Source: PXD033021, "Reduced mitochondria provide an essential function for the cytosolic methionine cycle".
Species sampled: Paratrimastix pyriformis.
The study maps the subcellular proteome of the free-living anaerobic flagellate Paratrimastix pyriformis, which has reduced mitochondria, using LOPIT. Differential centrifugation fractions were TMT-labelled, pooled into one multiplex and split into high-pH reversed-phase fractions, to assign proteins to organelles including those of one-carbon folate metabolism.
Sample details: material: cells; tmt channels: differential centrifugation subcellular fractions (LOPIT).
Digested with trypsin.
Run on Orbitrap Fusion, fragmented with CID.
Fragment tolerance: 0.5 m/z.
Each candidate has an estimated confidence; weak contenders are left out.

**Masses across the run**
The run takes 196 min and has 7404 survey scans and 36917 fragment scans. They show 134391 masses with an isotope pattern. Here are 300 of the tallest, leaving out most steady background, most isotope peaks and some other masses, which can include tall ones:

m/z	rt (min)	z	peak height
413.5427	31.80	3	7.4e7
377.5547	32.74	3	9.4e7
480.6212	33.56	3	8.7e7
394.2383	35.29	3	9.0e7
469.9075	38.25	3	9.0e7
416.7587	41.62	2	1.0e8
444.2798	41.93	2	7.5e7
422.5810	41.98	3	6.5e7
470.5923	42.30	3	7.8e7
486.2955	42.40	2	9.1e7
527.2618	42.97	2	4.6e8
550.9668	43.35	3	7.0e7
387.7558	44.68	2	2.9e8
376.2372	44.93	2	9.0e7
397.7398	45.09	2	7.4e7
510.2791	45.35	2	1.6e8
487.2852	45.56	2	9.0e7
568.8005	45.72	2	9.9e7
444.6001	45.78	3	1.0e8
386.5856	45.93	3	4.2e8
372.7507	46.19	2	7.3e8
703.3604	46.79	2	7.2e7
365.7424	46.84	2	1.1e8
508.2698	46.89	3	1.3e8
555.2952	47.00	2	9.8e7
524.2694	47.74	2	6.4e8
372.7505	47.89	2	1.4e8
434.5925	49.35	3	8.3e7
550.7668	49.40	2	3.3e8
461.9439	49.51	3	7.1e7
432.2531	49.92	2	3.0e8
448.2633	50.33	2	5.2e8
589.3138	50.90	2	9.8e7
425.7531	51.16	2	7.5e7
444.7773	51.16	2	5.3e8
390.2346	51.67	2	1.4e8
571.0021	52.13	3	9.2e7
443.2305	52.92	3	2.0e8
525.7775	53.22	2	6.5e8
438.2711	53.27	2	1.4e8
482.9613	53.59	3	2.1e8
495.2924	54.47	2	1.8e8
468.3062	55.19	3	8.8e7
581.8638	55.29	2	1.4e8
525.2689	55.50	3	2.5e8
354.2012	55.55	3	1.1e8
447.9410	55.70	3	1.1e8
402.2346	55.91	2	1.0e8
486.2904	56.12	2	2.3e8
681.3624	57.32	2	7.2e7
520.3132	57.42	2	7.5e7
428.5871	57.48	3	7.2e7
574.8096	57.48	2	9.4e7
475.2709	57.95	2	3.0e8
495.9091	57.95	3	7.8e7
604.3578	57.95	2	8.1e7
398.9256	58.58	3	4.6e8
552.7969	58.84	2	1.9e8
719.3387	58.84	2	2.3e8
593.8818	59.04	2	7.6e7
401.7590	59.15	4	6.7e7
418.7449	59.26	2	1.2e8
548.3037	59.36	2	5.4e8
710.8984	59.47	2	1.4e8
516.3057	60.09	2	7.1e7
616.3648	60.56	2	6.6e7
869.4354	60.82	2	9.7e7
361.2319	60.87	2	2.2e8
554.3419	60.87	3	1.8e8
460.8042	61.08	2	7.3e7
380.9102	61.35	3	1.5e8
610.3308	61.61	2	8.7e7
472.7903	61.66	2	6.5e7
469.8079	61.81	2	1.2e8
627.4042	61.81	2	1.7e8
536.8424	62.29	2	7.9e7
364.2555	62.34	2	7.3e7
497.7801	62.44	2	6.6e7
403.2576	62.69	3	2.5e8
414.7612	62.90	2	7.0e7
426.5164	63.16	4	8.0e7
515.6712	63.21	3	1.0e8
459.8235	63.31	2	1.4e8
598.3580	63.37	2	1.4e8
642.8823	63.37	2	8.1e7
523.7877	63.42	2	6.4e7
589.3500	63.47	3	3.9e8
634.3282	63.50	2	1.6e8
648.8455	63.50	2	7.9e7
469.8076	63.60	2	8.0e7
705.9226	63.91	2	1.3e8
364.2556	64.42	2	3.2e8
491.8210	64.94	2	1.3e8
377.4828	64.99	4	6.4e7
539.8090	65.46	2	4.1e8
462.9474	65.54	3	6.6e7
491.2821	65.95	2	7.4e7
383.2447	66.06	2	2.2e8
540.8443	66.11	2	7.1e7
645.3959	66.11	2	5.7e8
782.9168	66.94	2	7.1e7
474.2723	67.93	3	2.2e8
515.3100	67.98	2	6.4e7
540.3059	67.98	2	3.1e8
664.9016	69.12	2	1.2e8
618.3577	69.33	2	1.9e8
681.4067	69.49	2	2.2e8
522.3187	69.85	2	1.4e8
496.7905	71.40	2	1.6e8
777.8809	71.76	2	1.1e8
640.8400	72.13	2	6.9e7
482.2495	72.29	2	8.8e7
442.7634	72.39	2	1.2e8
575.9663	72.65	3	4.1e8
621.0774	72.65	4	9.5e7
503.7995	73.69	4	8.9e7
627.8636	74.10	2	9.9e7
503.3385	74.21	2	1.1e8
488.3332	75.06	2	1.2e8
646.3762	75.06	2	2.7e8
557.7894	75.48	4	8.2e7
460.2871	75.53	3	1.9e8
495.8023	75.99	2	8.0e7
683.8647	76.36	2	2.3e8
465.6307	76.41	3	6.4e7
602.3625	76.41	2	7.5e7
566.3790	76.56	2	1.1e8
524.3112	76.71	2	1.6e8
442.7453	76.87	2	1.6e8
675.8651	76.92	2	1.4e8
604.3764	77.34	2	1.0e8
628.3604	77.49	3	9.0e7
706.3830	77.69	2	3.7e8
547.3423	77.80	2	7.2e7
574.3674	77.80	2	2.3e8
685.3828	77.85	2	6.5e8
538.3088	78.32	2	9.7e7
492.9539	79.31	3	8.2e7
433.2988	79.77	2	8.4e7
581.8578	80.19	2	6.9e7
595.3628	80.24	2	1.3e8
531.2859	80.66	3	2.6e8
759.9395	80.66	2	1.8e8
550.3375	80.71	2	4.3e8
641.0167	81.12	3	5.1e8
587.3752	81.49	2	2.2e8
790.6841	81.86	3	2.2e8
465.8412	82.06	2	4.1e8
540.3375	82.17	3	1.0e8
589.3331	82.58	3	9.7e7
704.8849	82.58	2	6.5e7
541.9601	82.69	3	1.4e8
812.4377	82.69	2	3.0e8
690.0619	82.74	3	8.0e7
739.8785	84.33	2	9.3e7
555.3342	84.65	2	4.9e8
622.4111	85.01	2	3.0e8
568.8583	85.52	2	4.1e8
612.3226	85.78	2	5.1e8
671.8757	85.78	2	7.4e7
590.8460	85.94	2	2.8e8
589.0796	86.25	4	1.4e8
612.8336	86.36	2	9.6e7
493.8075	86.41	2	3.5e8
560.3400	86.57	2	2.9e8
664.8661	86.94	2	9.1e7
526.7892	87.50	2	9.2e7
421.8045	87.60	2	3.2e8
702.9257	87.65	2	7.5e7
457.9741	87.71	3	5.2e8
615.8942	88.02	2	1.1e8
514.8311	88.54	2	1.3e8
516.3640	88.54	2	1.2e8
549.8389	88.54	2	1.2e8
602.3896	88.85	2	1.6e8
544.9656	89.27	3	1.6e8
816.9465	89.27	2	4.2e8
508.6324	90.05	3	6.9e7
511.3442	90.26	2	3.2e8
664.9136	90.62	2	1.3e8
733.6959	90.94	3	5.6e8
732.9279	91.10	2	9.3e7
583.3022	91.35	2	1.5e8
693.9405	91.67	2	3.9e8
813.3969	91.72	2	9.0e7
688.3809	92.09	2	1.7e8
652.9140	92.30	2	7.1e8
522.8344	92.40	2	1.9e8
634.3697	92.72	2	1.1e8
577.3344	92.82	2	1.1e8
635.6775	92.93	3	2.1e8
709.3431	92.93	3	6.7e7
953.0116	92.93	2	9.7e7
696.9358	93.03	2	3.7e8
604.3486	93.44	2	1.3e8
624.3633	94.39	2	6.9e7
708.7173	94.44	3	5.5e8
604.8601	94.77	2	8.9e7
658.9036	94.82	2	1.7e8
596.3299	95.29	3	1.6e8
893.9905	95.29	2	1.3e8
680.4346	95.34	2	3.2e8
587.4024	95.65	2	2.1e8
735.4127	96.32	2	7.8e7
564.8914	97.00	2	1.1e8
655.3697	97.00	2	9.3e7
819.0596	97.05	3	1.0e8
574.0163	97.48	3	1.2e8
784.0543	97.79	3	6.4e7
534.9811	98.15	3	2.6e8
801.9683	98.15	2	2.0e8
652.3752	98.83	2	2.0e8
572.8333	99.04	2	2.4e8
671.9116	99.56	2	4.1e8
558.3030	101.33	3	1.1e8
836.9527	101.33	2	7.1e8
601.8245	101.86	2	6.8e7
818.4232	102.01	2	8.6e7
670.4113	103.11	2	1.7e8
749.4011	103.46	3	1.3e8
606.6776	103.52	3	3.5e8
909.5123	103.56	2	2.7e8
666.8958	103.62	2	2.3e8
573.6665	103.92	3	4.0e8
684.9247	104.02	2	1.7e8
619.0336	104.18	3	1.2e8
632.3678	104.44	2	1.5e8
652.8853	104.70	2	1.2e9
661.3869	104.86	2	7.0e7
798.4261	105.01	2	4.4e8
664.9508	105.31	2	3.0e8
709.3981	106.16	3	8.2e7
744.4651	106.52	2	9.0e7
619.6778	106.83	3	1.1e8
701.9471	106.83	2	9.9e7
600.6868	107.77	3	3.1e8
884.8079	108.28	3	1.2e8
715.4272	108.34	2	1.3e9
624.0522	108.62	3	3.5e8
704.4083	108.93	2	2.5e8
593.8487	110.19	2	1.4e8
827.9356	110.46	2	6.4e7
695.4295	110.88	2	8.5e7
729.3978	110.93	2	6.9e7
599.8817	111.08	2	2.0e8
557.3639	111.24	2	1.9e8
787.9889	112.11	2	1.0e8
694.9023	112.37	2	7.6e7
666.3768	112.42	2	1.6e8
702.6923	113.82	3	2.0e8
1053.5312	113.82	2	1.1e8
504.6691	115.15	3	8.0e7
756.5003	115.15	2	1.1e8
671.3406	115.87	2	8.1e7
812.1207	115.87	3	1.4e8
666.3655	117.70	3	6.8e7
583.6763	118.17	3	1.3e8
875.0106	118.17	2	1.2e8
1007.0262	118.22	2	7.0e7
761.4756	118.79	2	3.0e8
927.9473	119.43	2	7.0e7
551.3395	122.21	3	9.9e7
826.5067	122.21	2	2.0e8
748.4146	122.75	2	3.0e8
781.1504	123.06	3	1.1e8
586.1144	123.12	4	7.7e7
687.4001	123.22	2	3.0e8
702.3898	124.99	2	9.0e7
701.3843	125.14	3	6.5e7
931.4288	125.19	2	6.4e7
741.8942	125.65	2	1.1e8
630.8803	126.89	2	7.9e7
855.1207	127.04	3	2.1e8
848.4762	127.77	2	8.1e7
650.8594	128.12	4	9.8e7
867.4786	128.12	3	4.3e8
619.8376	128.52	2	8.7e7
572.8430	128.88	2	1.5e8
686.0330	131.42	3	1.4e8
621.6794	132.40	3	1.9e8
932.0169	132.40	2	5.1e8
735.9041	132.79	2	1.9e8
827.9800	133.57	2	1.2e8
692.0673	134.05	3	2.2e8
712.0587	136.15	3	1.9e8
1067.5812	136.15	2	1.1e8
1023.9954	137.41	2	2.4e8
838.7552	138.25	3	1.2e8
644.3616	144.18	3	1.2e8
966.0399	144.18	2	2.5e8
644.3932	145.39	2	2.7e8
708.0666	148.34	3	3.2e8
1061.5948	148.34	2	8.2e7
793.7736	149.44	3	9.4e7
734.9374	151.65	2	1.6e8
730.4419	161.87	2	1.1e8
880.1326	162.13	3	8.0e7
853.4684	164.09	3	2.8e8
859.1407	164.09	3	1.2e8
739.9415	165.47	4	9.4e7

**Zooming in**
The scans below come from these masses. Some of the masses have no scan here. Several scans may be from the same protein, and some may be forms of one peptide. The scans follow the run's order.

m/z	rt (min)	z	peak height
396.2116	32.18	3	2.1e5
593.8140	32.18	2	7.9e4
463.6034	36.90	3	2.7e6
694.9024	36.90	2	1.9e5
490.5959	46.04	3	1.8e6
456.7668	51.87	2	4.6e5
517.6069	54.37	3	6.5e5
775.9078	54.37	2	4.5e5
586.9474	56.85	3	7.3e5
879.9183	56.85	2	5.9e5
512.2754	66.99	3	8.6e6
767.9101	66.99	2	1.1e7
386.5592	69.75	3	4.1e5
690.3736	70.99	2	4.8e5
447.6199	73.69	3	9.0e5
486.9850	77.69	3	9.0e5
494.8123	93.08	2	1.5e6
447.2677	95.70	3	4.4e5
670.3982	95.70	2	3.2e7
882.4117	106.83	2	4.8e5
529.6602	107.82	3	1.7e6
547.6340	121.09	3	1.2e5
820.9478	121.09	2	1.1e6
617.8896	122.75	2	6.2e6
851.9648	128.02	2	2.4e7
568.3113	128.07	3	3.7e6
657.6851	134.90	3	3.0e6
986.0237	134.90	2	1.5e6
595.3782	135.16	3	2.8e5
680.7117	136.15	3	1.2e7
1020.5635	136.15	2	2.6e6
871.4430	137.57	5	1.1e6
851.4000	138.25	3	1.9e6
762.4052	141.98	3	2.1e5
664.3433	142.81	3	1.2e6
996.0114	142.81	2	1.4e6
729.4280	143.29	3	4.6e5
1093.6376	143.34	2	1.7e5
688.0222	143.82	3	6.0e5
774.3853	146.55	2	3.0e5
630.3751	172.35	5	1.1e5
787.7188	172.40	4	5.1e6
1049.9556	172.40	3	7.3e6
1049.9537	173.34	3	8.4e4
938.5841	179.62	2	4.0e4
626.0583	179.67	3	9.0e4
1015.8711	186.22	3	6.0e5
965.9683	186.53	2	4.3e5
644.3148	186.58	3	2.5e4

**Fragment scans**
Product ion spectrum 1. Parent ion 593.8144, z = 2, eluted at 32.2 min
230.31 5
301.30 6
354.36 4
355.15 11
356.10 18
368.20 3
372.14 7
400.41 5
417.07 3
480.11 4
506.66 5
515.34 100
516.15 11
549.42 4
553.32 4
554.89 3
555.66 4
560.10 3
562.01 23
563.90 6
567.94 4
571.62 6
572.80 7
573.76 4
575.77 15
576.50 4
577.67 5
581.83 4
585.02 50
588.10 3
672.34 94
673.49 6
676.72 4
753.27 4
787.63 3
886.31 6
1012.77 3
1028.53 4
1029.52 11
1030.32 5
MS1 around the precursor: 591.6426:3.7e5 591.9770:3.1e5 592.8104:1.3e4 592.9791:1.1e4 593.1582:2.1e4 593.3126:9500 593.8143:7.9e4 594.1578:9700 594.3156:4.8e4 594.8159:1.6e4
Marked peaks:
- 672.34: y5+
- 886.31: y7+
- 301.30: b1+
- 400.41: b2+
- 515.34: b3+
- 753.27: b5+
- 585.02: precursor-H2O++
- 516.15: b3+ isotope
- 673.49: y5+ isotope
Proposed peptide: [TMT6plex]-AVDHTMQR
Match probability: 95%

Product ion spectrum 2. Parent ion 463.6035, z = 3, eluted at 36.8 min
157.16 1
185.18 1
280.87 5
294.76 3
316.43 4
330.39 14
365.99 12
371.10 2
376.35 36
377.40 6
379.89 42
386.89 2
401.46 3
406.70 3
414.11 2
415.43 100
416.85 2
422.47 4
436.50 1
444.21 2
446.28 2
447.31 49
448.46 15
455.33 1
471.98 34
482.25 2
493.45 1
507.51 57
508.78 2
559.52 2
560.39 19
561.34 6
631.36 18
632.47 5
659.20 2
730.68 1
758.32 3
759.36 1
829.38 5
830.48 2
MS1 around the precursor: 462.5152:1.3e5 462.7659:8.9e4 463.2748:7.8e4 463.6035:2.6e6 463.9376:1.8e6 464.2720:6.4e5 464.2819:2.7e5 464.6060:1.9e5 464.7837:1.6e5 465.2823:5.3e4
Marked peaks:
- 376.35: y1+
- 447.31: y2+
- 560.39: y3+
- 280.87: y3++
- 631.36: y4+
- 316.43: y4++
- 365.99: y5++
- 401.46: y6++
- 294.76: b5++
- 659.20: b6+
- 330.39: b6++
- 758.32: b7+
- 379.89: b7++
- 829.38: b8+
- 415.43: b8++
- 471.98: b9++
- 507.51: b10++
- 377.40: y1+ isotope
- 448.46: y2+ isotope
- 561.34: y3+ isotope
- 632.47: y4+ isotope
- 759.36: b7+ isotope
- 830.48: b8+ isotope
Proposed peptide: HNHAQAVALAK[TMT6plex]
Match probability: 99%

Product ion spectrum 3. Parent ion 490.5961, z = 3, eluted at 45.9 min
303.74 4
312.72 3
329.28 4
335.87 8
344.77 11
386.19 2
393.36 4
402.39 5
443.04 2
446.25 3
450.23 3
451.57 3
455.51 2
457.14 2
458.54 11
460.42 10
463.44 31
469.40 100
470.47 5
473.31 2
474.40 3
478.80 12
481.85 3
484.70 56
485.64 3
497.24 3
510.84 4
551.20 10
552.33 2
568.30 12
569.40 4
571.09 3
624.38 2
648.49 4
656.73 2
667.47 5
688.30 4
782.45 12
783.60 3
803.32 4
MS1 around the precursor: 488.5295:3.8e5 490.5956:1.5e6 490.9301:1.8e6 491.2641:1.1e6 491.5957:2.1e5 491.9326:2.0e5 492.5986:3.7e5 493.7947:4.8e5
Marked peaks:
- 450.23: y3+
- 551.20: y4+
- 688.30: y5+
- 344.77: y5++
- 803.32: y6+
- 402.39: y6++
- 329.28: b1+
- 497.24: b3+
- 568.30: b4+
- 667.47: b5+
- 782.45: b6+
- 460.42: b7++
- 510.84: b8++
- 648.49: b10++
- 469.40: a3+
- 484.70: precursor-H2O+++
- 552.33: y4+ isotope
- 569.40: b4+ isotope
- 783.60: b6+ isotope
Proposed peptide: [TMT6plex]-VPAAVDHTM[Oxidation]QR
Match probability: 99%

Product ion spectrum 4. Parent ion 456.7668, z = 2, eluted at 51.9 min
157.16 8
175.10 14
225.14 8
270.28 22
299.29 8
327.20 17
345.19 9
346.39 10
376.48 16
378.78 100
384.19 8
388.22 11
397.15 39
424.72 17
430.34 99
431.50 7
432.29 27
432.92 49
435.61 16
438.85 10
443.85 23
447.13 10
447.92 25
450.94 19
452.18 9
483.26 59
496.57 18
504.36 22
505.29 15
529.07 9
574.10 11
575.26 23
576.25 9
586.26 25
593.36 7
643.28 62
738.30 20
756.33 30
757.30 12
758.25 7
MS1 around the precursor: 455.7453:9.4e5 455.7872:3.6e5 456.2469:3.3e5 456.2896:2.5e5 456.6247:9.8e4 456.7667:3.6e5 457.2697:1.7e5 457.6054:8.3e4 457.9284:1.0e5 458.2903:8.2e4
Marked peaks:
- 175.10: y1+
- 430.34: y4+
- 586.26: y6+
- 643.28: y7+
- 756.33: y8+
- 378.78: y8++
- 270.28: b3+
- 327.20: b4+
- 384.19: b5+
- 483.26: b6+
- 738.30: b9+
- 447.92: precursor-H2O++
- 431.50: y4+ isotope
- 757.30: y8+ isotope
Proposed peptide: GVLGGVPASR
Match probability: 99%

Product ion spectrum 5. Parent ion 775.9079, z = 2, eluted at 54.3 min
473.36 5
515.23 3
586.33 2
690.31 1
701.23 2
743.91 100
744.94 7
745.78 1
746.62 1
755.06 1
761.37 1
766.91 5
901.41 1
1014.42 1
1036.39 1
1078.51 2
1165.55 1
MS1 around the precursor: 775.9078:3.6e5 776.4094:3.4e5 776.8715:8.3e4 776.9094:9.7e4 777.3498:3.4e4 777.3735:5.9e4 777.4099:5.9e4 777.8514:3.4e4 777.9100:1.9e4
Marked peaks:
- 473.36: y2+
- 690.31: y4+
- 515.23: b3+
- 586.33: b4+
- 1078.51: b9+
- 766.91: precursor-H2O++
Proposed peptide: [TMT6plex]-GVEAGM[Oxidation]AGC[Carbamidomethyl]PK[TMT6plex]
Match probability: 99%

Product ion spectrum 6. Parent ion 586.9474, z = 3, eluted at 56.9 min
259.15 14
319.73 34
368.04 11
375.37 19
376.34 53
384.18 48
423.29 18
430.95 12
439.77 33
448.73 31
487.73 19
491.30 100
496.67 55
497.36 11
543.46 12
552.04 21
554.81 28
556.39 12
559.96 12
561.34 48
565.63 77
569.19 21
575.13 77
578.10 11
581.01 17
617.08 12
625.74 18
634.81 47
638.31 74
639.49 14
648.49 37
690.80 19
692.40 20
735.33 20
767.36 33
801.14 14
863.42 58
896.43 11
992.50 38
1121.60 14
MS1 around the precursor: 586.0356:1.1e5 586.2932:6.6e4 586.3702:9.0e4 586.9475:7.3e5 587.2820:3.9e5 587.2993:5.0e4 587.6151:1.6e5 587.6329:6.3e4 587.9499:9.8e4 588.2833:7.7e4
Marked peaks:
- 376.34: y1+
- 491.30: y2+
- 638.31: y3+
- 319.73: y3++
- 767.36: y4+
- 384.18: y4++
- 896.43: y5+
- 448.73: y5++
- 556.39: y7++
- 735.33: b5+
- 368.04: b5++
- 863.42: b6+
- 992.50: b7+
- 496.67: b7++
- 1121.60: b8+
- 561.34: b8++
- 634.81: b9++
- 692.40: b10++
- 690.80: y10-H2O++
- 423.29: b6-H2O++
- 487.73: b7-H2O++
- 625.74: b9-H2O++
- 581.01: precursor-H2O+++
- 639.49: y3+ isotope
Proposed peptide: [TMT6plex]-MTADSQEEM[Oxidation]DK[TMT6plex]
Match probability: 99%

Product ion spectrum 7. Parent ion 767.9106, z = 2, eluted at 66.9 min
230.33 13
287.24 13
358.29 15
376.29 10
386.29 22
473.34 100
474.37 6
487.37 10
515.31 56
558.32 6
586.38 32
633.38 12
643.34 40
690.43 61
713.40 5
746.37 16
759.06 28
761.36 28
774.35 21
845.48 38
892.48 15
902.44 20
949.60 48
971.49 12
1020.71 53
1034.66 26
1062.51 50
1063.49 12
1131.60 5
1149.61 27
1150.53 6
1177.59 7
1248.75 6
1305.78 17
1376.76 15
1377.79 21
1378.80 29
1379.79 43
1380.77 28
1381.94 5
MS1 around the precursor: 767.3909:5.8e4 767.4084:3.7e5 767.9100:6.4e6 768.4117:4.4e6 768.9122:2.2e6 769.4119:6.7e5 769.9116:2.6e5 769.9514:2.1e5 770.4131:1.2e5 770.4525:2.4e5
Compared with scan 5, this peptide measures about 15.99 Da lighter. The peaks in common include that scan's b3+, b4+, y2+ and y4+. Shifted by that mass: that scan's b9+ to 1062.51.
Marked peaks:
- 376.29: y1+
- 473.34: y2+
- 633.38: y3+
- 690.43: y4+
- 761.36: y5+
- 892.48: y6+
- 949.60: y7+
- 1020.71: y8+
- 1149.61: y9+
- 1248.75: y10+
- 287.24: b1+
- 386.29: b2+
- 515.31: b3+
- 586.38: b4+
- 643.34: b5+
- 774.35: b6+
- 845.48: b7+
- 902.44: b8+
- 1062.51: b9+
- 487.37: a3+
- 558.32: a4+
- 358.29: a2+ or y1-H2O+
- 759.06: precursor-H2O++
- 474.37: y2+ isotope
- 1063.49: b9+ isotope
- 1150.53: y9+ isotope
Proposed peptide: [TMT6plex]-GVEAGMAGC[Carbamidomethyl]PK[TMT6plex]
Match probability: 99%

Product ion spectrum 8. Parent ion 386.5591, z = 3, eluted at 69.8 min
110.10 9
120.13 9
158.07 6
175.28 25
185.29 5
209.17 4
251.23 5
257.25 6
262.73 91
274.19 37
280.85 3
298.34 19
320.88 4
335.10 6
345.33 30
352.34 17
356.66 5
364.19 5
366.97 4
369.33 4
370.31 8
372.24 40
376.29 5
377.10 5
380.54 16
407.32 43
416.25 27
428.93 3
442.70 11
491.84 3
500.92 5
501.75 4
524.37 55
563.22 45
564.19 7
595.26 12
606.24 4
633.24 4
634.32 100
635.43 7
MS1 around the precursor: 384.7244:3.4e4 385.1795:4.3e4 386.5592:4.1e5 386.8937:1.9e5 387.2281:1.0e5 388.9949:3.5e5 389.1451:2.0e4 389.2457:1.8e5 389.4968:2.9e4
Marked peaks:
- 175.28: y1+
- 274.19: y2+
- 524.37: y4+
- 262.73: y4++
- 595.26: y5+
- 298.34: y5++
- 407.32: y7++
- 345.33: b1+
- 416.25: b2+
- 563.22: b3+
- 634.32: b4+
- 442.70: b6++
- 158.07: y1-NH3+
- 257.25: y2-NH3+
- 369.33: y3-H2O+
- 370.31: y3-NH3+
- 380.54: precursor-H2O+++
- 110.10: H immonium
- 120.13: F immonium
- 564.19: b3+ isotope
- 635.43: b4+ isotope
Proposed peptide: [TMT6plex]-DAFAHLVR
Match probability: 99%

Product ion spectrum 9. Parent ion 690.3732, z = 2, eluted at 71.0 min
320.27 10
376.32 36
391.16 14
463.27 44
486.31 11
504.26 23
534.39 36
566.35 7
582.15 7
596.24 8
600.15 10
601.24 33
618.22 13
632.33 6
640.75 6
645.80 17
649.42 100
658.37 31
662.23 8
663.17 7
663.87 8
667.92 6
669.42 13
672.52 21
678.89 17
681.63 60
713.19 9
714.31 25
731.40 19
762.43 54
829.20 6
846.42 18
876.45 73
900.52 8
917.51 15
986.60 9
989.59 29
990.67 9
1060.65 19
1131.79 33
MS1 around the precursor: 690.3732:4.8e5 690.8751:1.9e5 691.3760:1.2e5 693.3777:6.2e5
Marked peaks:
- 376.32: y1+
- 463.27: y2+
- 534.39: y3+
- 649.42: y4+
- 762.43: y5+
- 876.45: y6+
- 989.59: y7+
- 1060.65: y8+
- 1131.79: y9+
- 566.35: y9++
- 320.27: b3+
- 391.16: b4+
- 504.26: b5+
- 618.22: b6+
- 731.40: b7+
- 846.42: b8+
- 917.51: b9+
- 632.33: y4-NH3+
- 601.24: b6-NH3+
- 714.31: b7-NH3+
- 900.52: b9-NH3+
- 486.31: b5-H2O+ or y7-H2O++
- 681.63: precursor-H2O++
- 990.67: y7+ isotope
Proposed peptide: TM[Oxidation]AALNLDASK[TMT6plex]
Match probability: 99%

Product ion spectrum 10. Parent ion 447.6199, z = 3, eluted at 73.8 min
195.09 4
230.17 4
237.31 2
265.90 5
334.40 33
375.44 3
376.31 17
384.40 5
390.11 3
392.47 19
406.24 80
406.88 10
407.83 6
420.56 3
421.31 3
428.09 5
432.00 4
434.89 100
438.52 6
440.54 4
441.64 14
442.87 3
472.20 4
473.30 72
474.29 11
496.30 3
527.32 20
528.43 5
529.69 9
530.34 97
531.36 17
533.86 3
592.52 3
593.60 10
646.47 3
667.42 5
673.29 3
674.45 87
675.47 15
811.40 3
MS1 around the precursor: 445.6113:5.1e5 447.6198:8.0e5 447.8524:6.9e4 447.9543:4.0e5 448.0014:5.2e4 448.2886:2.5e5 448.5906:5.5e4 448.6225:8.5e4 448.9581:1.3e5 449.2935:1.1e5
Marked peaks:
- 376.31: y1+
- 473.30: y2+
- 237.31: y2++
- 530.34: y3+
- 667.42: y4+
- 334.40: y4++
- 527.32: b3+
- 674.45: b4+
- 811.40: b5+
- 406.24: b5++
- 434.89: b6++
- 441.64: precursor-H2O+++
- 474.29: y2+ isotope
- 528.43: b3+ isotope
- 531.36: y3+ isotope
- 675.47: b4+ isotope
Proposed peptide: [TMT6plex]-VVVFHGPK[TMT6plex]
Match probability: 99%

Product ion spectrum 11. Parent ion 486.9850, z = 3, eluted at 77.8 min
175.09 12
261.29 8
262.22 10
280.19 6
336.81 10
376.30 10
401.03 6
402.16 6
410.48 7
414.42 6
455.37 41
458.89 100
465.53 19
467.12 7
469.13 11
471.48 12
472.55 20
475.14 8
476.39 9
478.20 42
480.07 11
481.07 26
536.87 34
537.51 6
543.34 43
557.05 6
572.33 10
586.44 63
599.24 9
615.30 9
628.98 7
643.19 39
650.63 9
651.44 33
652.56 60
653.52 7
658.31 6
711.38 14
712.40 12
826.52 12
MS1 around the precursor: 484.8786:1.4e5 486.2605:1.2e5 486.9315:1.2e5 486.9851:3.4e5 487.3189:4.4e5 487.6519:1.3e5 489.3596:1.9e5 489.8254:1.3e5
Marked peaks:
- 175.09: y1+
- 543.34: y5+
- 658.31: y6+
- 458.89: b4++
- 536.87: b6++
- 586.44: b7++
- 643.19: b8++
- 481.07: precursor-H2O+++
Proposed peptide: [TMT6plex]-K[TMT6plex]LTDVGVIR
Match probability: 75%

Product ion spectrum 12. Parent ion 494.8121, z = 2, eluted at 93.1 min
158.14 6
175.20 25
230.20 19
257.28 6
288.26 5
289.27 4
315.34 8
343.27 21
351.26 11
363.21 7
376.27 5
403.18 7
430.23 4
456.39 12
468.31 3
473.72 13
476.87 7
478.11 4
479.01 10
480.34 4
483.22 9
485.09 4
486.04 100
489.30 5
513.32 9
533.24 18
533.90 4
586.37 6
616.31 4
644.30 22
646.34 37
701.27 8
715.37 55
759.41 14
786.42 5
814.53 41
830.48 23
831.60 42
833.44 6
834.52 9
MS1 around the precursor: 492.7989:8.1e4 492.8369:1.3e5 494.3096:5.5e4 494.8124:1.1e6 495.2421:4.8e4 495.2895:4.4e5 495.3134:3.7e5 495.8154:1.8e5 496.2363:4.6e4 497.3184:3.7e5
Marked peaks:
- 175.20: y1+
- 533.24: y5+
- 646.34: y6+
- 343.27: b1+
- 456.39: b2+
- 513.32: b3+
- 644.30: b4+
- 715.37: b5+
- 814.53: b6+
- 158.14: y1-NH3+
- 616.31: a4+
- 786.42: a6+
- 486.04: precursor-H2O++
Proposed peptide: [TMT6plex]-LIGMAVR
Match probability: 70%
Next best: [TMT6plex]-LLGMAVR 20%
The sequence fits with Ile and with Leu.

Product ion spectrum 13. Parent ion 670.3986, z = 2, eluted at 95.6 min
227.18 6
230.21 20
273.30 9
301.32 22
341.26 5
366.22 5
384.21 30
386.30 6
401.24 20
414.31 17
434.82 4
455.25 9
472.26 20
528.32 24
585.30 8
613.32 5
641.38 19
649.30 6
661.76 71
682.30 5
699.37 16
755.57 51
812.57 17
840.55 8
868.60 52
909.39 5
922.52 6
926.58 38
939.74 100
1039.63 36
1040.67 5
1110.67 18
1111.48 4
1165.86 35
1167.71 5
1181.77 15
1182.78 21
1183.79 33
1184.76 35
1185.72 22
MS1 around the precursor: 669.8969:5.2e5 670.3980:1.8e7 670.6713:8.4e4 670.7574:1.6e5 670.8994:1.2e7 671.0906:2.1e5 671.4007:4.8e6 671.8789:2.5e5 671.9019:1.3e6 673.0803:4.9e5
Marked peaks:
- 401.24: y3+
- 472.26: y4+
- 585.30: y5+
- 699.37: y6+
- 812.57: y7+
- 926.58: y8+
- 1039.63: y9+
- 301.32: b1+
- 414.31: b2+
- 528.32: b3+
- 641.38: b4+
- 755.57: b5+
- 868.60: b6+
- 939.74: b7+
- 1165.86: b9+
- 384.21: y3-NH3+
- 682.30: y6-NH3+
- 341.26: y6-H2O++
- 909.39: y8-NH3+
- 922.52: b7-NH3+
- 273.30: a1+
- 386.30: a2+
- 613.32: a4+
- 840.55: a6+
- 661.76: precursor-H2O++
- 1040.67: y9+ isotope
Proposed peptide: [TMT6plex]-ALNLNIAPER
Match probability: 99%

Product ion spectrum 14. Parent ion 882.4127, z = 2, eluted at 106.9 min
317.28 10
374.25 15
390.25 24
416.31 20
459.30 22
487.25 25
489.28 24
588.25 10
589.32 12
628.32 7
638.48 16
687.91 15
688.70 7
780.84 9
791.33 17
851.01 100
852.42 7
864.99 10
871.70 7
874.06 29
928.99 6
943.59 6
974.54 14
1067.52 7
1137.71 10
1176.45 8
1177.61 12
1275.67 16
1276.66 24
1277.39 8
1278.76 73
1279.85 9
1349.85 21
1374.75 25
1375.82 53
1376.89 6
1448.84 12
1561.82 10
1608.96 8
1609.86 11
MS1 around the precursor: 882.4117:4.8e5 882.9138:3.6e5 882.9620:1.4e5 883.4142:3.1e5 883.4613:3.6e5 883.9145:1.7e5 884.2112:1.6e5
Marked peaks:
- 390.25: y4+
- 489.28: y5+
- 588.25: y6+
- 317.28: b1+
- 1176.45: b9+
- 1275.67: b10+
- 1374.75: b11+
- 1276.66: y12-NH3+
Proposed peptide: [TMT6plex]-SPGEMGC[Carbamidomethyl]DIVVGEGQ
Match probability: 80%

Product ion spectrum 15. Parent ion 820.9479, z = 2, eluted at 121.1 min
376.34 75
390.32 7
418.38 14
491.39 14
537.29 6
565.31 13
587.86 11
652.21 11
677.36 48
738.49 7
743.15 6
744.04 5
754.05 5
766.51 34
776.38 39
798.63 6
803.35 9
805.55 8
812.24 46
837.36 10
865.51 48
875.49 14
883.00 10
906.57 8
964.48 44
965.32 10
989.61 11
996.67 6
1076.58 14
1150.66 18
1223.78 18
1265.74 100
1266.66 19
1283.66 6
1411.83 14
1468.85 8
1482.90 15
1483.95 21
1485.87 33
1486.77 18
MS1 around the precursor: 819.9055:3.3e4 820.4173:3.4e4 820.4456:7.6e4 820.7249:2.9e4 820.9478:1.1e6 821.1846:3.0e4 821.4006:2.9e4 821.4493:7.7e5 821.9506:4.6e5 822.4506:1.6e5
Marked peaks:
- 376.34: y1+
- 491.39: y2+
- 677.36: y3+
- 776.38: y4+
- 875.49: y5+
- 989.61: y6+
- 1076.58: y7+
- 1223.78: y8+
- 418.38: b2+
- 565.31: b3+
- 652.21: b4+
- 766.51: b5+
- 865.51: b6+
- 964.48: b7+
- 1150.66: b8+
- 1265.74: b9+
- 390.32: a2+
- 537.29: a3+
- 738.49: a5+
- 812.24: precursor-H2O++
- 965.32: b7+ isotope
- 1266.66: b9+ isotope
Proposed peptide: [TMT6plex]-GMFSNVVWDK[TMT6plex]
Match probability: 99%

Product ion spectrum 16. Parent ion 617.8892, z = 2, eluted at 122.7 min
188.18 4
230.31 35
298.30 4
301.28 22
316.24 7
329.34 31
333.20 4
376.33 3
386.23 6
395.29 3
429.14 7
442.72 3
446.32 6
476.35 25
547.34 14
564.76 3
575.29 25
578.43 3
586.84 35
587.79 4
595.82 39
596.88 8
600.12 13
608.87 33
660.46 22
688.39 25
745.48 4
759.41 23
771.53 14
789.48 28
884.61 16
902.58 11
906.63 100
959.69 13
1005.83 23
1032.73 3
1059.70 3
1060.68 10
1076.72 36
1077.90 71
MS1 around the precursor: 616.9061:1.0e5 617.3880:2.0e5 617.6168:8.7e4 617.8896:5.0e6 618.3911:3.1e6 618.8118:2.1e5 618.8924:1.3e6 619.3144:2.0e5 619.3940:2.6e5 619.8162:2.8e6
Marked peaks:
- 333.20: y3+
- 446.32: y4+
- 660.46: y6+
- 759.41: y7+
- 906.63: y8+
- 329.34: b1+
- 476.35: b2+
- 575.29: b3+
- 688.39: b4+
- 789.48: b5+
- 902.58: b6+
- 959.69: b7+
- 1060.68: b8+
- 316.24: y3-NH3+
- 429.14: y4-NH3+
- 771.53: b5-H2O+
- 884.61: b6-H2O+
- 301.28: a1+
- 1032.73: a8+
- 547.34: y5+ or a3+
- 608.87: precursor-H2O++
Proposed peptide: [TMT6plex]-VFVLTLGTR
Match probability: 99%

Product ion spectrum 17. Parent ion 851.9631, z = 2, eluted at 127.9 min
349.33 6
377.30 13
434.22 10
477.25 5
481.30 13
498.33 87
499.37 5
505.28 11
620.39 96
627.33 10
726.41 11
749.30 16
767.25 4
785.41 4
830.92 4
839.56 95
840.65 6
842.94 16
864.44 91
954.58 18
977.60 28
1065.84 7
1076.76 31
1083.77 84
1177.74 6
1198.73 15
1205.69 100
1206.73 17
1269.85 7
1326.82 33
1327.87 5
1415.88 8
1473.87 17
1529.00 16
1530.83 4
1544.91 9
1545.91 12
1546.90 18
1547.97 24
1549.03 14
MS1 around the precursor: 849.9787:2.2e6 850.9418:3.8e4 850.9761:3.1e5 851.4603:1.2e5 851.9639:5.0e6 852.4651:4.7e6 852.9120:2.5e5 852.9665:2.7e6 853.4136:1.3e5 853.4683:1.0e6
Marked peaks:
- 498.33: y4+
- 627.33: y5+
- 726.41: y6+
- 839.56: y7+
- 954.58: y8+
- 1083.77: y9+
- 1198.73: y10+
- 1269.85: y11+
- 1326.82: y12+
- 377.30: b1+
- 434.22: b2+
- 505.28: b3+
- 620.39: b4+
- 749.30: b5+
- 864.44: b6+
- 977.60: b7+
- 1076.76: b8+
- 1205.69: b9+
- 1415.88: b11+
- 1529.00: b12+
- 481.30: y4-NH3+
- 1065.84: y9-H2O+
- 349.33: a1+
- 477.25: a3+
- 1177.74: a9+
- 842.94: precursor-H2O++
- 499.37: y4+ isotope
- 840.65: y7+ isotope
- 1206.73: b9+ isotope
- 1327.87: y12+ isotope
Proposed peptide: [TMT6plex]-FGADEDIVEPILR
Match probability: 99%

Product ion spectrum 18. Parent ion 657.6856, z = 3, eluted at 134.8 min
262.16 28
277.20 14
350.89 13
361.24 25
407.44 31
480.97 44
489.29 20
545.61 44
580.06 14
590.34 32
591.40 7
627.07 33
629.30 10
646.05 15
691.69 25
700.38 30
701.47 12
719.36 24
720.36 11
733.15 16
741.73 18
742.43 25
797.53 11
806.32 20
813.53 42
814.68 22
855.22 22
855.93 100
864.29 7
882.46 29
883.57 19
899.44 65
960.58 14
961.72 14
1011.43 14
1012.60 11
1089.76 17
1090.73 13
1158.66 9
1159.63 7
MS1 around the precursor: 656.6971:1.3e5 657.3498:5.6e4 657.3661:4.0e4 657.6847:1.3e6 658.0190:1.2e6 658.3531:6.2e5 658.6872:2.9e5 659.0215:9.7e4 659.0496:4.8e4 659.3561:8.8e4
Marked peaks:
- 262.16: y2+
- 361.24: y3+
- 489.29: y4+
- 590.34: y5+
- 719.36: y6+
- 882.46: y7+
- 1011.43: y8+
- 1158.66: y9+
- 580.06: y9++
- 629.30: b4+
- 700.38: b5+
- 350.89: b5++
- 813.53: b6+
- 407.44: b6++
- 960.58: b7+
- 480.97: b7++
- 1089.76: b8+
- 545.61: b8++
- 627.07: b9++
- 691.69: b10++
- 806.32: b12++
- 855.93: b13++
- 899.44: b14++
- 733.15: b11-H2O++
- 591.40: y5+ isotope
- 701.47: b5+ isotope
- 720.36: y6+ isotope
- 814.68: b6+ isotope
- 883.57: y7+ isotope
- 1012.60: y8+ isotope
- 1090.73: b8+ isotope
- 1159.63: y9+ isotope
Proposed peptide: [TMT6plex]-GTLQALFEYETQVSR
Match probability: 99%

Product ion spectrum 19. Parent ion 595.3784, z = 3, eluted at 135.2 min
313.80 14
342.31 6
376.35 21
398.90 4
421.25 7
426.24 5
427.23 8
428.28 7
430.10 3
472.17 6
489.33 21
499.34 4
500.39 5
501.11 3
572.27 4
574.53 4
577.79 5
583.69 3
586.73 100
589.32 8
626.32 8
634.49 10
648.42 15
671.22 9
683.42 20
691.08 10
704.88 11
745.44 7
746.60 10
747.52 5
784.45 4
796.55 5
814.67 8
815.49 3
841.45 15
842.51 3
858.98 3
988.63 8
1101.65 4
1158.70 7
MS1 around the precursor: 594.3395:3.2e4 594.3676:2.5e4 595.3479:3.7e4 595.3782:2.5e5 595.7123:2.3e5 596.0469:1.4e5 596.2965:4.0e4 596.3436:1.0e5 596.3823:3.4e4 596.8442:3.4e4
Marked peaks:
- 376.35: y1+
- 489.33: y2+
- 626.32: y3+
- 313.80: y3++
- 683.42: y4+
- 342.31: y4++
- 796.55: y5+
- 398.90: y5++
- 671.22: y10++
- 572.27: b3+
- 784.45: b5+
- 841.45: b6+
- 421.25: b6++
- 988.63: b7+
- 1101.65: b8+
- 1158.70: b9+
- 648.42: b10++
- 704.88: b11++
- 426.24: b2-H2O+
- 589.32: precursor-H2O+++
- 842.51: b6+ isotope
Proposed peptide: [TMT6plex]-TLQVLGFLGHLK[TMT6plex]
Match probability: 99%

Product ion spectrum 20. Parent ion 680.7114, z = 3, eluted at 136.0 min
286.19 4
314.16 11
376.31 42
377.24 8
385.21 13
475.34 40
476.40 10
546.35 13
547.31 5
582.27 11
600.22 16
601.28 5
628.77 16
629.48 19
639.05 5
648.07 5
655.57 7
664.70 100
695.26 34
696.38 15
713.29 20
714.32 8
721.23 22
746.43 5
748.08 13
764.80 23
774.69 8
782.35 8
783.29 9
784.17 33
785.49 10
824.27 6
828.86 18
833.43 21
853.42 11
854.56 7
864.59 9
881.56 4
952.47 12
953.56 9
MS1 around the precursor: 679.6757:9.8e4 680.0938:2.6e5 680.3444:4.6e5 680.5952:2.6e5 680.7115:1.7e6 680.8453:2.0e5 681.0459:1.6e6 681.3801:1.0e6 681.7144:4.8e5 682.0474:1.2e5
Marked peaks:
- 376.31: y1+
- 475.34: y2+
- 546.35: y3+
- 746.43: y5+
- 628.77: y10++
- 664.70: y11++
- 721.23: y12++
- 764.80: y13++
- 828.86: y14++
- 314.16: b3+
- 385.21: b4+
- 600.22: b6+
- 713.29: b7+
- 881.56: b9+
- 648.07: b13++
- 748.08: b15++
- 783.29: b16++
- 833.43: b17++
- 655.57: y11-H2O++
- 582.27: b6-H2O+
- 695.26: b7-H2O+
- 639.05: b13-H2O++
- 286.19: a3+
- 377.24: y1+ isotope
- 476.40: y2+ isotope
- 547.31: y3+ isotope
- 601.28: b6+ isotope
- 696.38: b7-H2O+ isotope
- 714.32: b7+ isotope
Proposed peptide: [Acetyl]-GDVAQSIAPQTIAAEAVK[TMT6plex]
Match probability: 99%

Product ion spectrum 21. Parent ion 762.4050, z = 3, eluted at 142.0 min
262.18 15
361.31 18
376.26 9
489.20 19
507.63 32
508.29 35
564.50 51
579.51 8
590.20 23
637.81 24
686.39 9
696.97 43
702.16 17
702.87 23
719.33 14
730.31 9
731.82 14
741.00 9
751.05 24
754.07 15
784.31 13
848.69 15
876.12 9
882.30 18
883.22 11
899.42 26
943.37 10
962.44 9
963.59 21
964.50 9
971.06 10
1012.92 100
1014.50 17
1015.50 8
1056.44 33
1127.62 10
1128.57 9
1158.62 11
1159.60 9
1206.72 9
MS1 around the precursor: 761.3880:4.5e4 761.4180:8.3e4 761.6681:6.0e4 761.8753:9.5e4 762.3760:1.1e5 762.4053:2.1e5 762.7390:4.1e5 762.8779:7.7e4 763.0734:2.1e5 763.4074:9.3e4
Against scan 18, the neutral mass is about 314.16 Da heavier. The peaks in common include that scan's y2+, y3+, y4+, y5+, y6+, y7+ and y9+. Moved by the same mass, divided by the ion's charge: that scan's b4+ to 943.37 (b7+ here), b5+ to 1014.50 (b8+ here), b6+ to 1127.62 (b9+ here), b6++ to 564.50 (b9++ here), b7++ to 637.81 (b10++ here).
Marked peaks:
- 262.18: y2+
- 361.31: y3+
- 489.20: y4+
- 590.20: y5+
- 719.33: y6+
- 882.30: y7+
- 1158.62: y9+
- 943.37: b7+
- 1014.50: b8+
- 1127.62: b9+
- 564.50: b9++
- 637.81: b10++
- 702.87: b11++
- 848.69: b13++
- 899.42: b14++
- 1012.92: b16++
- 1056.44: b17++
- 883.22: y7+ isotope
- 1015.50: b8+ isotope
- 1159.60: y9+ isotope
Proposed peptide: [TMT6plex]-VSQGTLQALFEYETQVSR
Match probability: 99%

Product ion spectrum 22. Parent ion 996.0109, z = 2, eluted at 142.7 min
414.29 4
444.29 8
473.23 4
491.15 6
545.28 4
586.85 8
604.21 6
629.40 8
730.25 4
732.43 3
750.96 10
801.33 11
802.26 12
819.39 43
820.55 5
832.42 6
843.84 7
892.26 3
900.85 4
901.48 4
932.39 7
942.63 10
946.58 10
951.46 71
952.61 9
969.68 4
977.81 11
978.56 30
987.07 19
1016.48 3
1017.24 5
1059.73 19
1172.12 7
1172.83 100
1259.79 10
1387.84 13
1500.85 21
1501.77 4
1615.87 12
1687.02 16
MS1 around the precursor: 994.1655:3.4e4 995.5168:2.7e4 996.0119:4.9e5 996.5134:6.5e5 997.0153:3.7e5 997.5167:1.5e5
Marked peaks:
- 491.15: y5+
- 604.21: y6+
- 732.43: y7+
- 819.39: y8+
- 932.39: y9+
- 444.29: b2+
- 545.28: b3+
- 832.42: b6+
- 946.58: b7+
- 1059.73: b8+
- 1172.83: b9+
- 1259.79: b10+
- 1387.84: b11+
- 1500.85: b12+
- 1615.87: b13+
- 1687.02: b14+
- 473.23: y5-H2O+
- 801.33: y8-H2O+
- 987.07: precursor-H2O++
- 820.55: y8+ isotope
- 1501.77: b12+ isotope
Proposed peptide: [TMT6plex]-DVTGTENLISQLDANTA
Match probability: 99%

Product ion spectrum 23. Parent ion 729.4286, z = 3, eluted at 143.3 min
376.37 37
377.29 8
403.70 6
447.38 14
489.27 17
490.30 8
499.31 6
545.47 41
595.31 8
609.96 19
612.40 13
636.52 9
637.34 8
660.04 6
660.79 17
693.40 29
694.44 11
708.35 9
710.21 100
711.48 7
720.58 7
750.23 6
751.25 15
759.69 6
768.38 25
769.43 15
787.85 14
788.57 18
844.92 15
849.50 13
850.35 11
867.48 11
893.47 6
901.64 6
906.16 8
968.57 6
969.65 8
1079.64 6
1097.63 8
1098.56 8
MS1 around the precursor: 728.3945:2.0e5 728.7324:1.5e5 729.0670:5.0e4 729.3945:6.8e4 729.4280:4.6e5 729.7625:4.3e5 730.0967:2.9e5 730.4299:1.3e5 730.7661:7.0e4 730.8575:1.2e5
Marked peaks:
- 376.37: y1+
- 489.27: y2+
- 636.52: y3+
- 693.40: y4+
- 403.70: y5++
- 893.47: y6+
- 447.38: y6++
- 545.47: y8++
- 609.96: y9++
- 660.79: y10++
- 710.21: y11++
- 759.69: y12++
- 787.85: y13++
- 844.92: y14++
- 499.31: b5+
- 612.40: b6+
- 768.38: b8+
- 867.48: b9+
- 968.57: b10+
- 1097.63: b11+
- 906.16: b18++
- 595.31: b6-NH3+
- 1079.64: b11-H2O+
- 849.50: b17++ or b9-H2O+
- 377.29: y1+ isotope
- 490.30: y2+ isotope
- 694.44: y4+ isotope
- 769.43: b8+ isotope
Proposed peptide: NGTLLIGVVTEPVSLGM[Oxidation]IK[TMT6plex]
Match probability: 99%

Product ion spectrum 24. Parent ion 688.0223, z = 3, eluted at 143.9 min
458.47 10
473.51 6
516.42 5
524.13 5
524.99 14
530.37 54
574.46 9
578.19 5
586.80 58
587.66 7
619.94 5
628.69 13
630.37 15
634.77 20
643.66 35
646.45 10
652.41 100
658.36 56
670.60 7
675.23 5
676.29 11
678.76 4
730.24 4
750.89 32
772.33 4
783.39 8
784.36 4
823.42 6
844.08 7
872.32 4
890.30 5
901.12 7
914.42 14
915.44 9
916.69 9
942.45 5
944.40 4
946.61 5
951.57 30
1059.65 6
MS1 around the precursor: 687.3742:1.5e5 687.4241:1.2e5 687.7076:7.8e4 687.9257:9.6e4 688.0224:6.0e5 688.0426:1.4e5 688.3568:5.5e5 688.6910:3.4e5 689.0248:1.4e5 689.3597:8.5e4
Compared with scan 22, the neutral mass is about 71.04 Da heavier. The peaks in common include scan 22's b7+ and b8+. Moved by the same mass: scan 22's y6+ to 675.23 (y7+ here), y8+ to 890.30 (y9+ here).
Marked peaks:
- 675.23: y7+
- 890.30: y9+
- 946.61: b7+
- 1059.65: b8+
- 530.37: b8++
- 586.80: b9++
- 630.37: b10++
- 750.89: b12++
- 844.08: b14++
- 901.12: b15++
- 951.57: b16++
Proposed peptide: [TMT6plex]-DVTGTENLISQLDANTAA
Match probability: 60%

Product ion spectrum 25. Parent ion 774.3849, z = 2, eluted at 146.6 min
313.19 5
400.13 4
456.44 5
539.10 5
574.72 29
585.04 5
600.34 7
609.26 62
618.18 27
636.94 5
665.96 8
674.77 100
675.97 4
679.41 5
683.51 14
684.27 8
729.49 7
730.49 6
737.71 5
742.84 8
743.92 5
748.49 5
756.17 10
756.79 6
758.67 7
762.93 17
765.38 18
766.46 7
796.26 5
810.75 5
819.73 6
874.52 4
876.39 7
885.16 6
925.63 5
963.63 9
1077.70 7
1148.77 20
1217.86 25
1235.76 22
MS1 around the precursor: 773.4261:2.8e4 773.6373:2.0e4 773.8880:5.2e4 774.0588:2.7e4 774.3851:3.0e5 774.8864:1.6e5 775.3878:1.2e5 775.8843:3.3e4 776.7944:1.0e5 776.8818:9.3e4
Marked peaks:
- 313.19: y2+
- 400.13: y3+
- 456.44: b2+
- 729.49: b5+
- 963.63: b7+
- 1077.70: b8+
- 1148.77: b9+
- 1235.76: b10+
- 1217.86: b10-H2O+
- 765.38: precursor-H2O++
Proposed peptide: [TMT6plex]-LLGTDFSNASMY
Match probability: 99%

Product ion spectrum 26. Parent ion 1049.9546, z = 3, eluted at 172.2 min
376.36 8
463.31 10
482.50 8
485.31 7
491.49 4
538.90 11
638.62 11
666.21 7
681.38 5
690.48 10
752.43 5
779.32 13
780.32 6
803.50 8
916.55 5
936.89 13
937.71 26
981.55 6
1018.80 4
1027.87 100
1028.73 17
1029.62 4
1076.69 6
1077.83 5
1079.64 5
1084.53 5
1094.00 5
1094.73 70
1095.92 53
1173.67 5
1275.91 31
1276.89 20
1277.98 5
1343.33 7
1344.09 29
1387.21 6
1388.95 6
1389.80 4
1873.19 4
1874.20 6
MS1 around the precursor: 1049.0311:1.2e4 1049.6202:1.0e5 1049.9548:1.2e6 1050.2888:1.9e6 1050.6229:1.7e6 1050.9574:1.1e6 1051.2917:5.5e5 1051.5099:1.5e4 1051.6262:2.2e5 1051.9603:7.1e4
Marked peaks:
- 376.36: y1+
- 463.31: y2+
- 690.48: y4+
- 803.50: y5+
- 916.55: y6+
- 1079.64: y7+
- 1275.91: y9+
- 638.62: y9++
- 1027.87: y16++
- 485.31: b3+
- 681.38: b5+
- 752.43: b6+
- 981.55: b8+
- 491.49: b8++
- 1094.73: b9+
- 1873.19: b16+
- 936.89: b16++
- 1343.33: b23++
- 1018.80: y16-H2O++
- 1076.69: b9-H2O+
- 1077.83: b9-H2O+ isotope
- 1095.92: b9+ isotope
- 1276.89: y9+ isotope
- 1874.20: b16+ isotope
Proposed peptide: [TMT6plex]-AAIPVAQTLPPVDEQLPVYLINLSK[TMT6plex]
Match probability: 99%

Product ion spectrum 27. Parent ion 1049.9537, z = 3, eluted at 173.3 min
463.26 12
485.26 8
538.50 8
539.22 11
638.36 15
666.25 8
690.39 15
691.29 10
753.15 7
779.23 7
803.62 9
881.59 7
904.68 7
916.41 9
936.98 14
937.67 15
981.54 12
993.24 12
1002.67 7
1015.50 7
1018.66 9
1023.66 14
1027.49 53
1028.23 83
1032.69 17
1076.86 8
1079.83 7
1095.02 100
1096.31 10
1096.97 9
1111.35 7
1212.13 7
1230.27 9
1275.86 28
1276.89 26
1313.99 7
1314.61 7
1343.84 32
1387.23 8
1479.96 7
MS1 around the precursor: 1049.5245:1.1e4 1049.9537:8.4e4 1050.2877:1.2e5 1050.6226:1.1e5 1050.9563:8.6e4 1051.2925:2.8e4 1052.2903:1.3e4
Same precursor as scan 26. Recurring here: scan 26's y2+, y4+, y5+, y6+, y7+, y9+, y9++ and y16++.
Marked peaks:
- 463.26: y2+
- 690.39: y4+
- 803.62: y5+
- 916.41: y6+
- 1079.83: y7+
- 1275.86: y9+
- 638.36: y9++
- 1027.49: y16++
- 485.26: b3+
- 981.54: b8+
- 936.98: b16++
- 1387.23: b24++
- 1018.66: y16-H2O++
- 1276.89: y9+ isotope
Proposed peptide: [TMT6plex]-AAIPVAQTLPPVDEQLPVYLINLSK[TMT6plex]
Match probability: 90%

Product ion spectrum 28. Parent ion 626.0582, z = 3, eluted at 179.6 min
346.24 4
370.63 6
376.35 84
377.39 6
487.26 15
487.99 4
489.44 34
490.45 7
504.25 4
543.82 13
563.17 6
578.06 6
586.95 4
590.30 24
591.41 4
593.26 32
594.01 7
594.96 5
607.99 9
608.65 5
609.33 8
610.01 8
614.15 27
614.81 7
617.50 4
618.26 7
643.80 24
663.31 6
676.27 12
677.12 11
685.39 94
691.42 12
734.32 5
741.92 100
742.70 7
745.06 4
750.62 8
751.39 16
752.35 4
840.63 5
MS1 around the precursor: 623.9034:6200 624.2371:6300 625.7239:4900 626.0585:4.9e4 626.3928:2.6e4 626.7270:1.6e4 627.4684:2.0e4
Marked peaks:
- 376.35: y1+
- 489.44: y2+
- 590.30: y3+
- 691.42: y4+
- 676.27: b4+
- 487.26: b7++
- 543.82: b8++
- 593.26: b9++
- 643.80: b10++
- 751.39: b12++
- 685.39: b11-H2O++
- 741.92: b12-H2O++
- 377.39: y1+ isotope
- 490.45: y2+ isotope
- 591.41: y3+ isotope
Proposed peptide: [TMT6plex]-SVEMLALLVTTLK[TMT6plex]
Match probability: 90%

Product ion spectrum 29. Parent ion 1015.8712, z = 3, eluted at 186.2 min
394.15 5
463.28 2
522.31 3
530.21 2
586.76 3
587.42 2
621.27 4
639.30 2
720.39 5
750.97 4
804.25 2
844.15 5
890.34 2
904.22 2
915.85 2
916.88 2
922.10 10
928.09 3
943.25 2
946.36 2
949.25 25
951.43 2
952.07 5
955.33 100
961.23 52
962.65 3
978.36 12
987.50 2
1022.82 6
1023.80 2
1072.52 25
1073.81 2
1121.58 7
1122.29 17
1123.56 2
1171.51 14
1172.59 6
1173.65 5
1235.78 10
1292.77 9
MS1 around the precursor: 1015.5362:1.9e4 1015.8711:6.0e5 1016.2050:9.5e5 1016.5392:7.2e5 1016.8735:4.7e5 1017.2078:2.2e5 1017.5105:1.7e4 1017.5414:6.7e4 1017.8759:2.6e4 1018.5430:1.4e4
Marked peaks:
- 463.28: y4+
- 844.15: b14++
- 951.43: b16++
- 1022.82: b18++
- 1072.52: b19++
- 1121.58: b20++
- 1171.51: b21++
Proposed peptide: [TMT6plex]-DVTGTENLISQLDANTAAVVVQNPTVF
Match probability: 60%

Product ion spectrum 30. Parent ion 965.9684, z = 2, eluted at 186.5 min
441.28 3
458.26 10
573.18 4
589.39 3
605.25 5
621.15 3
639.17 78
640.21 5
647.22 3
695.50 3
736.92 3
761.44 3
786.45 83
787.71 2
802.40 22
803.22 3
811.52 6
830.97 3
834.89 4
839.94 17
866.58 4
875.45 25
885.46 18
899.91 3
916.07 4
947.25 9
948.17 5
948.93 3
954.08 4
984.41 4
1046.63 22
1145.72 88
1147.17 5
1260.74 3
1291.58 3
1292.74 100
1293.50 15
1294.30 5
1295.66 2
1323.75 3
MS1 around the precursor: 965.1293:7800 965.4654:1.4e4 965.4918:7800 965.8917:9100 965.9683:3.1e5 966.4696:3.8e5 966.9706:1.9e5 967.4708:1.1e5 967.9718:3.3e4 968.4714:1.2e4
Marked peaks:
- 441.28: y4+
- 639.17: y6+
- 786.45: y7+
- 885.46: y8+
- 984.41: y9+
- 589.39: b3+
- 761.44: b5+
- 947.25: b6+
- 1046.63: b7+
- 1145.72: b8+
- 1292.74: b9+
- 640.21: y6+ isotope
- 948.17: b6+ isotope
Proposed peptide: [TMT6plex]-MEVGDWVVFPTMGAY
Match probability: 99%

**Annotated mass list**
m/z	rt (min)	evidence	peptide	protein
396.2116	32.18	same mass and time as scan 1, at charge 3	[TMT6plex]-AVDHTMQR	glycine dehydrogenase (aminomethyl-transferring) (B0F465)
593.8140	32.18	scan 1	[TMT6plex]-AVDHTMQR	glycine dehydrogenase (aminomethyl-transferring) (B0F465)
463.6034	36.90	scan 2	HNHAQAVALAK[TMT6plex]	glycine dehydrogenase (aminomethyl-transferring) (B0F465)
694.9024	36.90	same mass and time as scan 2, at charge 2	HNHAQAVALAK[TMT6plex]	glycine dehydrogenase (aminomethyl-transferring) (B0F465)
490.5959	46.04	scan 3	[TMT6plex]-VPAAVDHTM[Oxidation]QR	glycine dehydrogenase (aminomethyl-transferring) (B0F465)
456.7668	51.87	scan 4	GVLGGVPASR	glycine dehydrogenase (aminomethyl-transferring) (B0F465)
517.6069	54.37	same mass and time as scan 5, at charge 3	[TMT6plex]-GVEAGM[Oxidation]AGC[Carbamidomethyl]PK[TMT6plex]	ornithine decarboxylase (A0ABQ8UPN6)
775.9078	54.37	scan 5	[TMT6plex]-GVEAGM[Oxidation]AGC[Carbamidomethyl]PK[TMT6plex]	ornithine decarboxylase (A0ABQ8UPN6)
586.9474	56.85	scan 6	[TMT6plex]-MTADSQEEM[Oxidation]DK[TMT6plex]	ornithine decarboxylase (A0ABQ8UPN6)
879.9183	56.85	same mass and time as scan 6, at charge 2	[TMT6plex]-MTADSQEEM[Oxidation]DK[TMT6plex]	ornithine decarboxylase (A0ABQ8UPN6)
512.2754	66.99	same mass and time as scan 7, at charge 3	[TMT6plex]-GVEAGMAGC[Carbamidomethyl]PK[TMT6plex]	ornithine decarboxylase (A0ABQ8UPN6)
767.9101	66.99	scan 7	[TMT6plex]-GVEAGMAGC[Carbamidomethyl]PK[TMT6plex]	ornithine decarboxylase (A0ABQ8UPN6)
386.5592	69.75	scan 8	[TMT6plex]-DAFAHLVR	SWI/SNF chromatin-remodeling complex subunit snf22 (A0ABQ8UT29)
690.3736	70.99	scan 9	TM[Oxidation]AALNLDASK[TMT6plex]	glycine dehydrogenase (aminomethyl-transferring) (B0F465)
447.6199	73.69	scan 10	[TMT6plex]-VVVFHGPK[TMT6plex]	SWI/SNF chromatin-remodeling complex subunit snf22 (A0ABQ8UT29)
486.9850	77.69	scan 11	[TMT6plex]-K[TMT6plex]LTDVGVIR (uncertain)	SWI/SNF chromatin-remodeling complex subunit snf22 (A0ABQ8UT29), if the peptide is right
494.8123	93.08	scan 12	[TMT6plex]-LIGMAVR (I or L uncertain)	SWI/SNF chromatin-remodeling complex subunit snf22 (A0ABQ8UT29)
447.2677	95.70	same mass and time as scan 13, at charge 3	[TMT6plex]-ALNLNIAPER	ornithine decarboxylase (A0ABQ8UPN6)
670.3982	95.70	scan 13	[TMT6plex]-ALNLNIAPER	ornithine decarboxylase (A0ABQ8UPN6)
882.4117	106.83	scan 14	[TMT6plex]-SPGEMGC[Carbamidomethyl]DIVVGEGQ (uncertain)	glycine dehydrogenase (aminomethyl-transferring) (B0F465), if the peptide is right
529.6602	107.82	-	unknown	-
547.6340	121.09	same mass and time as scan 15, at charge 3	[TMT6plex]-GMFSNVVWDK[TMT6plex]	ornithine decarboxylase (A0ABQ8UPN6)
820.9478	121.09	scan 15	[TMT6plex]-GMFSNVVWDK[TMT6plex]	ornithine decarboxylase (A0ABQ8UPN6)
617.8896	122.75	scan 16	[TMT6plex]-VFVLTLGTR	glycine dehydrogenase (aminomethyl-transferring) (B0F465)
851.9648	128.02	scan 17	[TMT6plex]-FGADEDIVEPILR	ornithine decarboxylase (A0ABQ8UPN6)
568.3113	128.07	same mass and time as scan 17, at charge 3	[TMT6plex]-FGADEDIVEPILR	ornithine decarboxylase (A0ABQ8UPN6)
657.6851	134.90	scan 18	[TMT6plex]-GTLQALFEYETQVSR	glycine dehydrogenase (aminomethyl-transferring) (B0F465)
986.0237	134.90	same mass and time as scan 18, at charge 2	[TMT6plex]-GTLQALFEYETQVSR	glycine dehydrogenase (aminomethyl-transferring) (B0F465)
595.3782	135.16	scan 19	[TMT6plex]-TLQVLGFLGHLK[TMT6plex]	SWI/SNF chromatin-remodeling complex subunit snf22 (A0ABQ8UT29)
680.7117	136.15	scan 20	[Acetyl]-GDVAQSIAPQTIAAEAVK[TMT6plex]	ornithine decarboxylase (A0ABQ8UPN6)
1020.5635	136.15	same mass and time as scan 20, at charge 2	[Acetyl]-GDVAQSIAPQTIAAEAVK[TMT6plex]	ornithine decarboxylase (A0ABQ8UPN6)
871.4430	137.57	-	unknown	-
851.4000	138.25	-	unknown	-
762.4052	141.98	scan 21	[TMT6plex]-VSQGTLQALFEYETQVSR	glycine dehydrogenase (aminomethyl-transferring) (B0F465)
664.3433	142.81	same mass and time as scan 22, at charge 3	[TMT6plex]-DVTGTENLISQLDANTA	glycine dehydrogenase (aminomethyl-transferring) (B0F465)
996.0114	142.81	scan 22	[TMT6plex]-DVTGTENLISQLDANTA	glycine dehydrogenase (aminomethyl-transferring) (B0F465)
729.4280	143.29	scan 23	NGTLLIGVVTEPVSLGM[Oxidation]IK[TMT6plex]	glycine dehydrogenase (aminomethyl-transferring) (B0F465)
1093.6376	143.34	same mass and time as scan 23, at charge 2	NGTLLIGVVTEPVSLGM[Oxidation]IK[TMT6plex]	glycine dehydrogenase (aminomethyl-transferring) (B0F465)
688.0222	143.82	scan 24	[TMT6plex]-DVTGTENLISQLDANTAA (uncertain)	glycine dehydrogenase (aminomethyl-transferring) (B0F465), if the peptide is right
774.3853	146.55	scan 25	[TMT6plex]-LLGTDFSNASMY	glycine dehydrogenase (aminomethyl-transferring) (B0F465)
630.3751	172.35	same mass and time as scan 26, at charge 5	[TMT6plex]-AAIPVAQTLPPVDEQLPVYLINLSK[TMT6plex]	ornithine decarboxylase (A0ABQ8UPN6)
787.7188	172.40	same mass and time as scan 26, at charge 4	[TMT6plex]-AAIPVAQTLPPVDEQLPVYLINLSK[TMT6plex]	ornithine decarboxylase (A0ABQ8UPN6)
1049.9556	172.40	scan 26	[TMT6plex]-AAIPVAQTLPPVDEQLPVYLINLSK[TMT6plex]	ornithine decarboxylase (A0ABQ8UPN6)
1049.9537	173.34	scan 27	[TMT6plex]-AAIPVAQTLPPVDEQLPVYLINLSK[TMT6plex]	ornithine decarboxylase (A0ABQ8UPN6)
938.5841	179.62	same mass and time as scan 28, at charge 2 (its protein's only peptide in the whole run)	[TMT6plex]-SVEMLALLVTTLK[TMT6plex]	SNF2 N-terminal domain-containing protein (A0ABQ8UGS4) (rests on one peptide)
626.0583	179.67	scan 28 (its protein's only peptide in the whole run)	[TMT6plex]-SVEMLALLVTTLK[TMT6plex]	SNF2 N-terminal domain-containing protein (A0ABQ8UGS4) (rests on one peptide)
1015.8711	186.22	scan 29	[TMT6plex]-DVTGTENLISQLDANTAAVVVQNPTVF (uncertain)	glycine dehydrogenase (aminomethyl-transferring) (B0F465), if the peptide is right
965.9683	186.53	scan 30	[TMT6plex]-MEVGDWVVFPTMGAY	ornithine decarboxylase (A0ABQ8UPN6)
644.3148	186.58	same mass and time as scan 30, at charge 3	[TMT6plex]-MEVGDWVVFPTMGAY	ornithine decarboxylase (A0ABQ8UPN6)

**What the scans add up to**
- Scans 1, 2, 3, 4, 9, 16, 18, 21, 22, 23 and 25: 11 peptides of glycine dehydrogenase (aminomethyl-transferring) (B0F465). These scans cover residues 70-80, 94-104, 118-147, 202-218, 244-262, 319-327, 369-379 and 419-428 of its 462 residues. Scans 14, 24 and 29 may belong here too.
- Scans 5, 6, 7, 13, 15, 17, 20, 26, 27 and 30: 8 peptides of ornithine decarboxylase (PAPYR_3716, A0ABQ8UPN6). These scans cover residues 2-44, 95-104, 128-138, 167-179, 248-258, 301-310 and 353-367 of its 400 residues.
- Scans 8, 10, 12 and 19: 4 peptides of SWI/SNF chromatin-remodeling complex subunit snf22 (PAPYR_3958, A0ABQ8UT29). These scans cover residues 450-457, 578-589, 623-630 and 685-691 of its 2025 residues. Scan 11 may belong here too.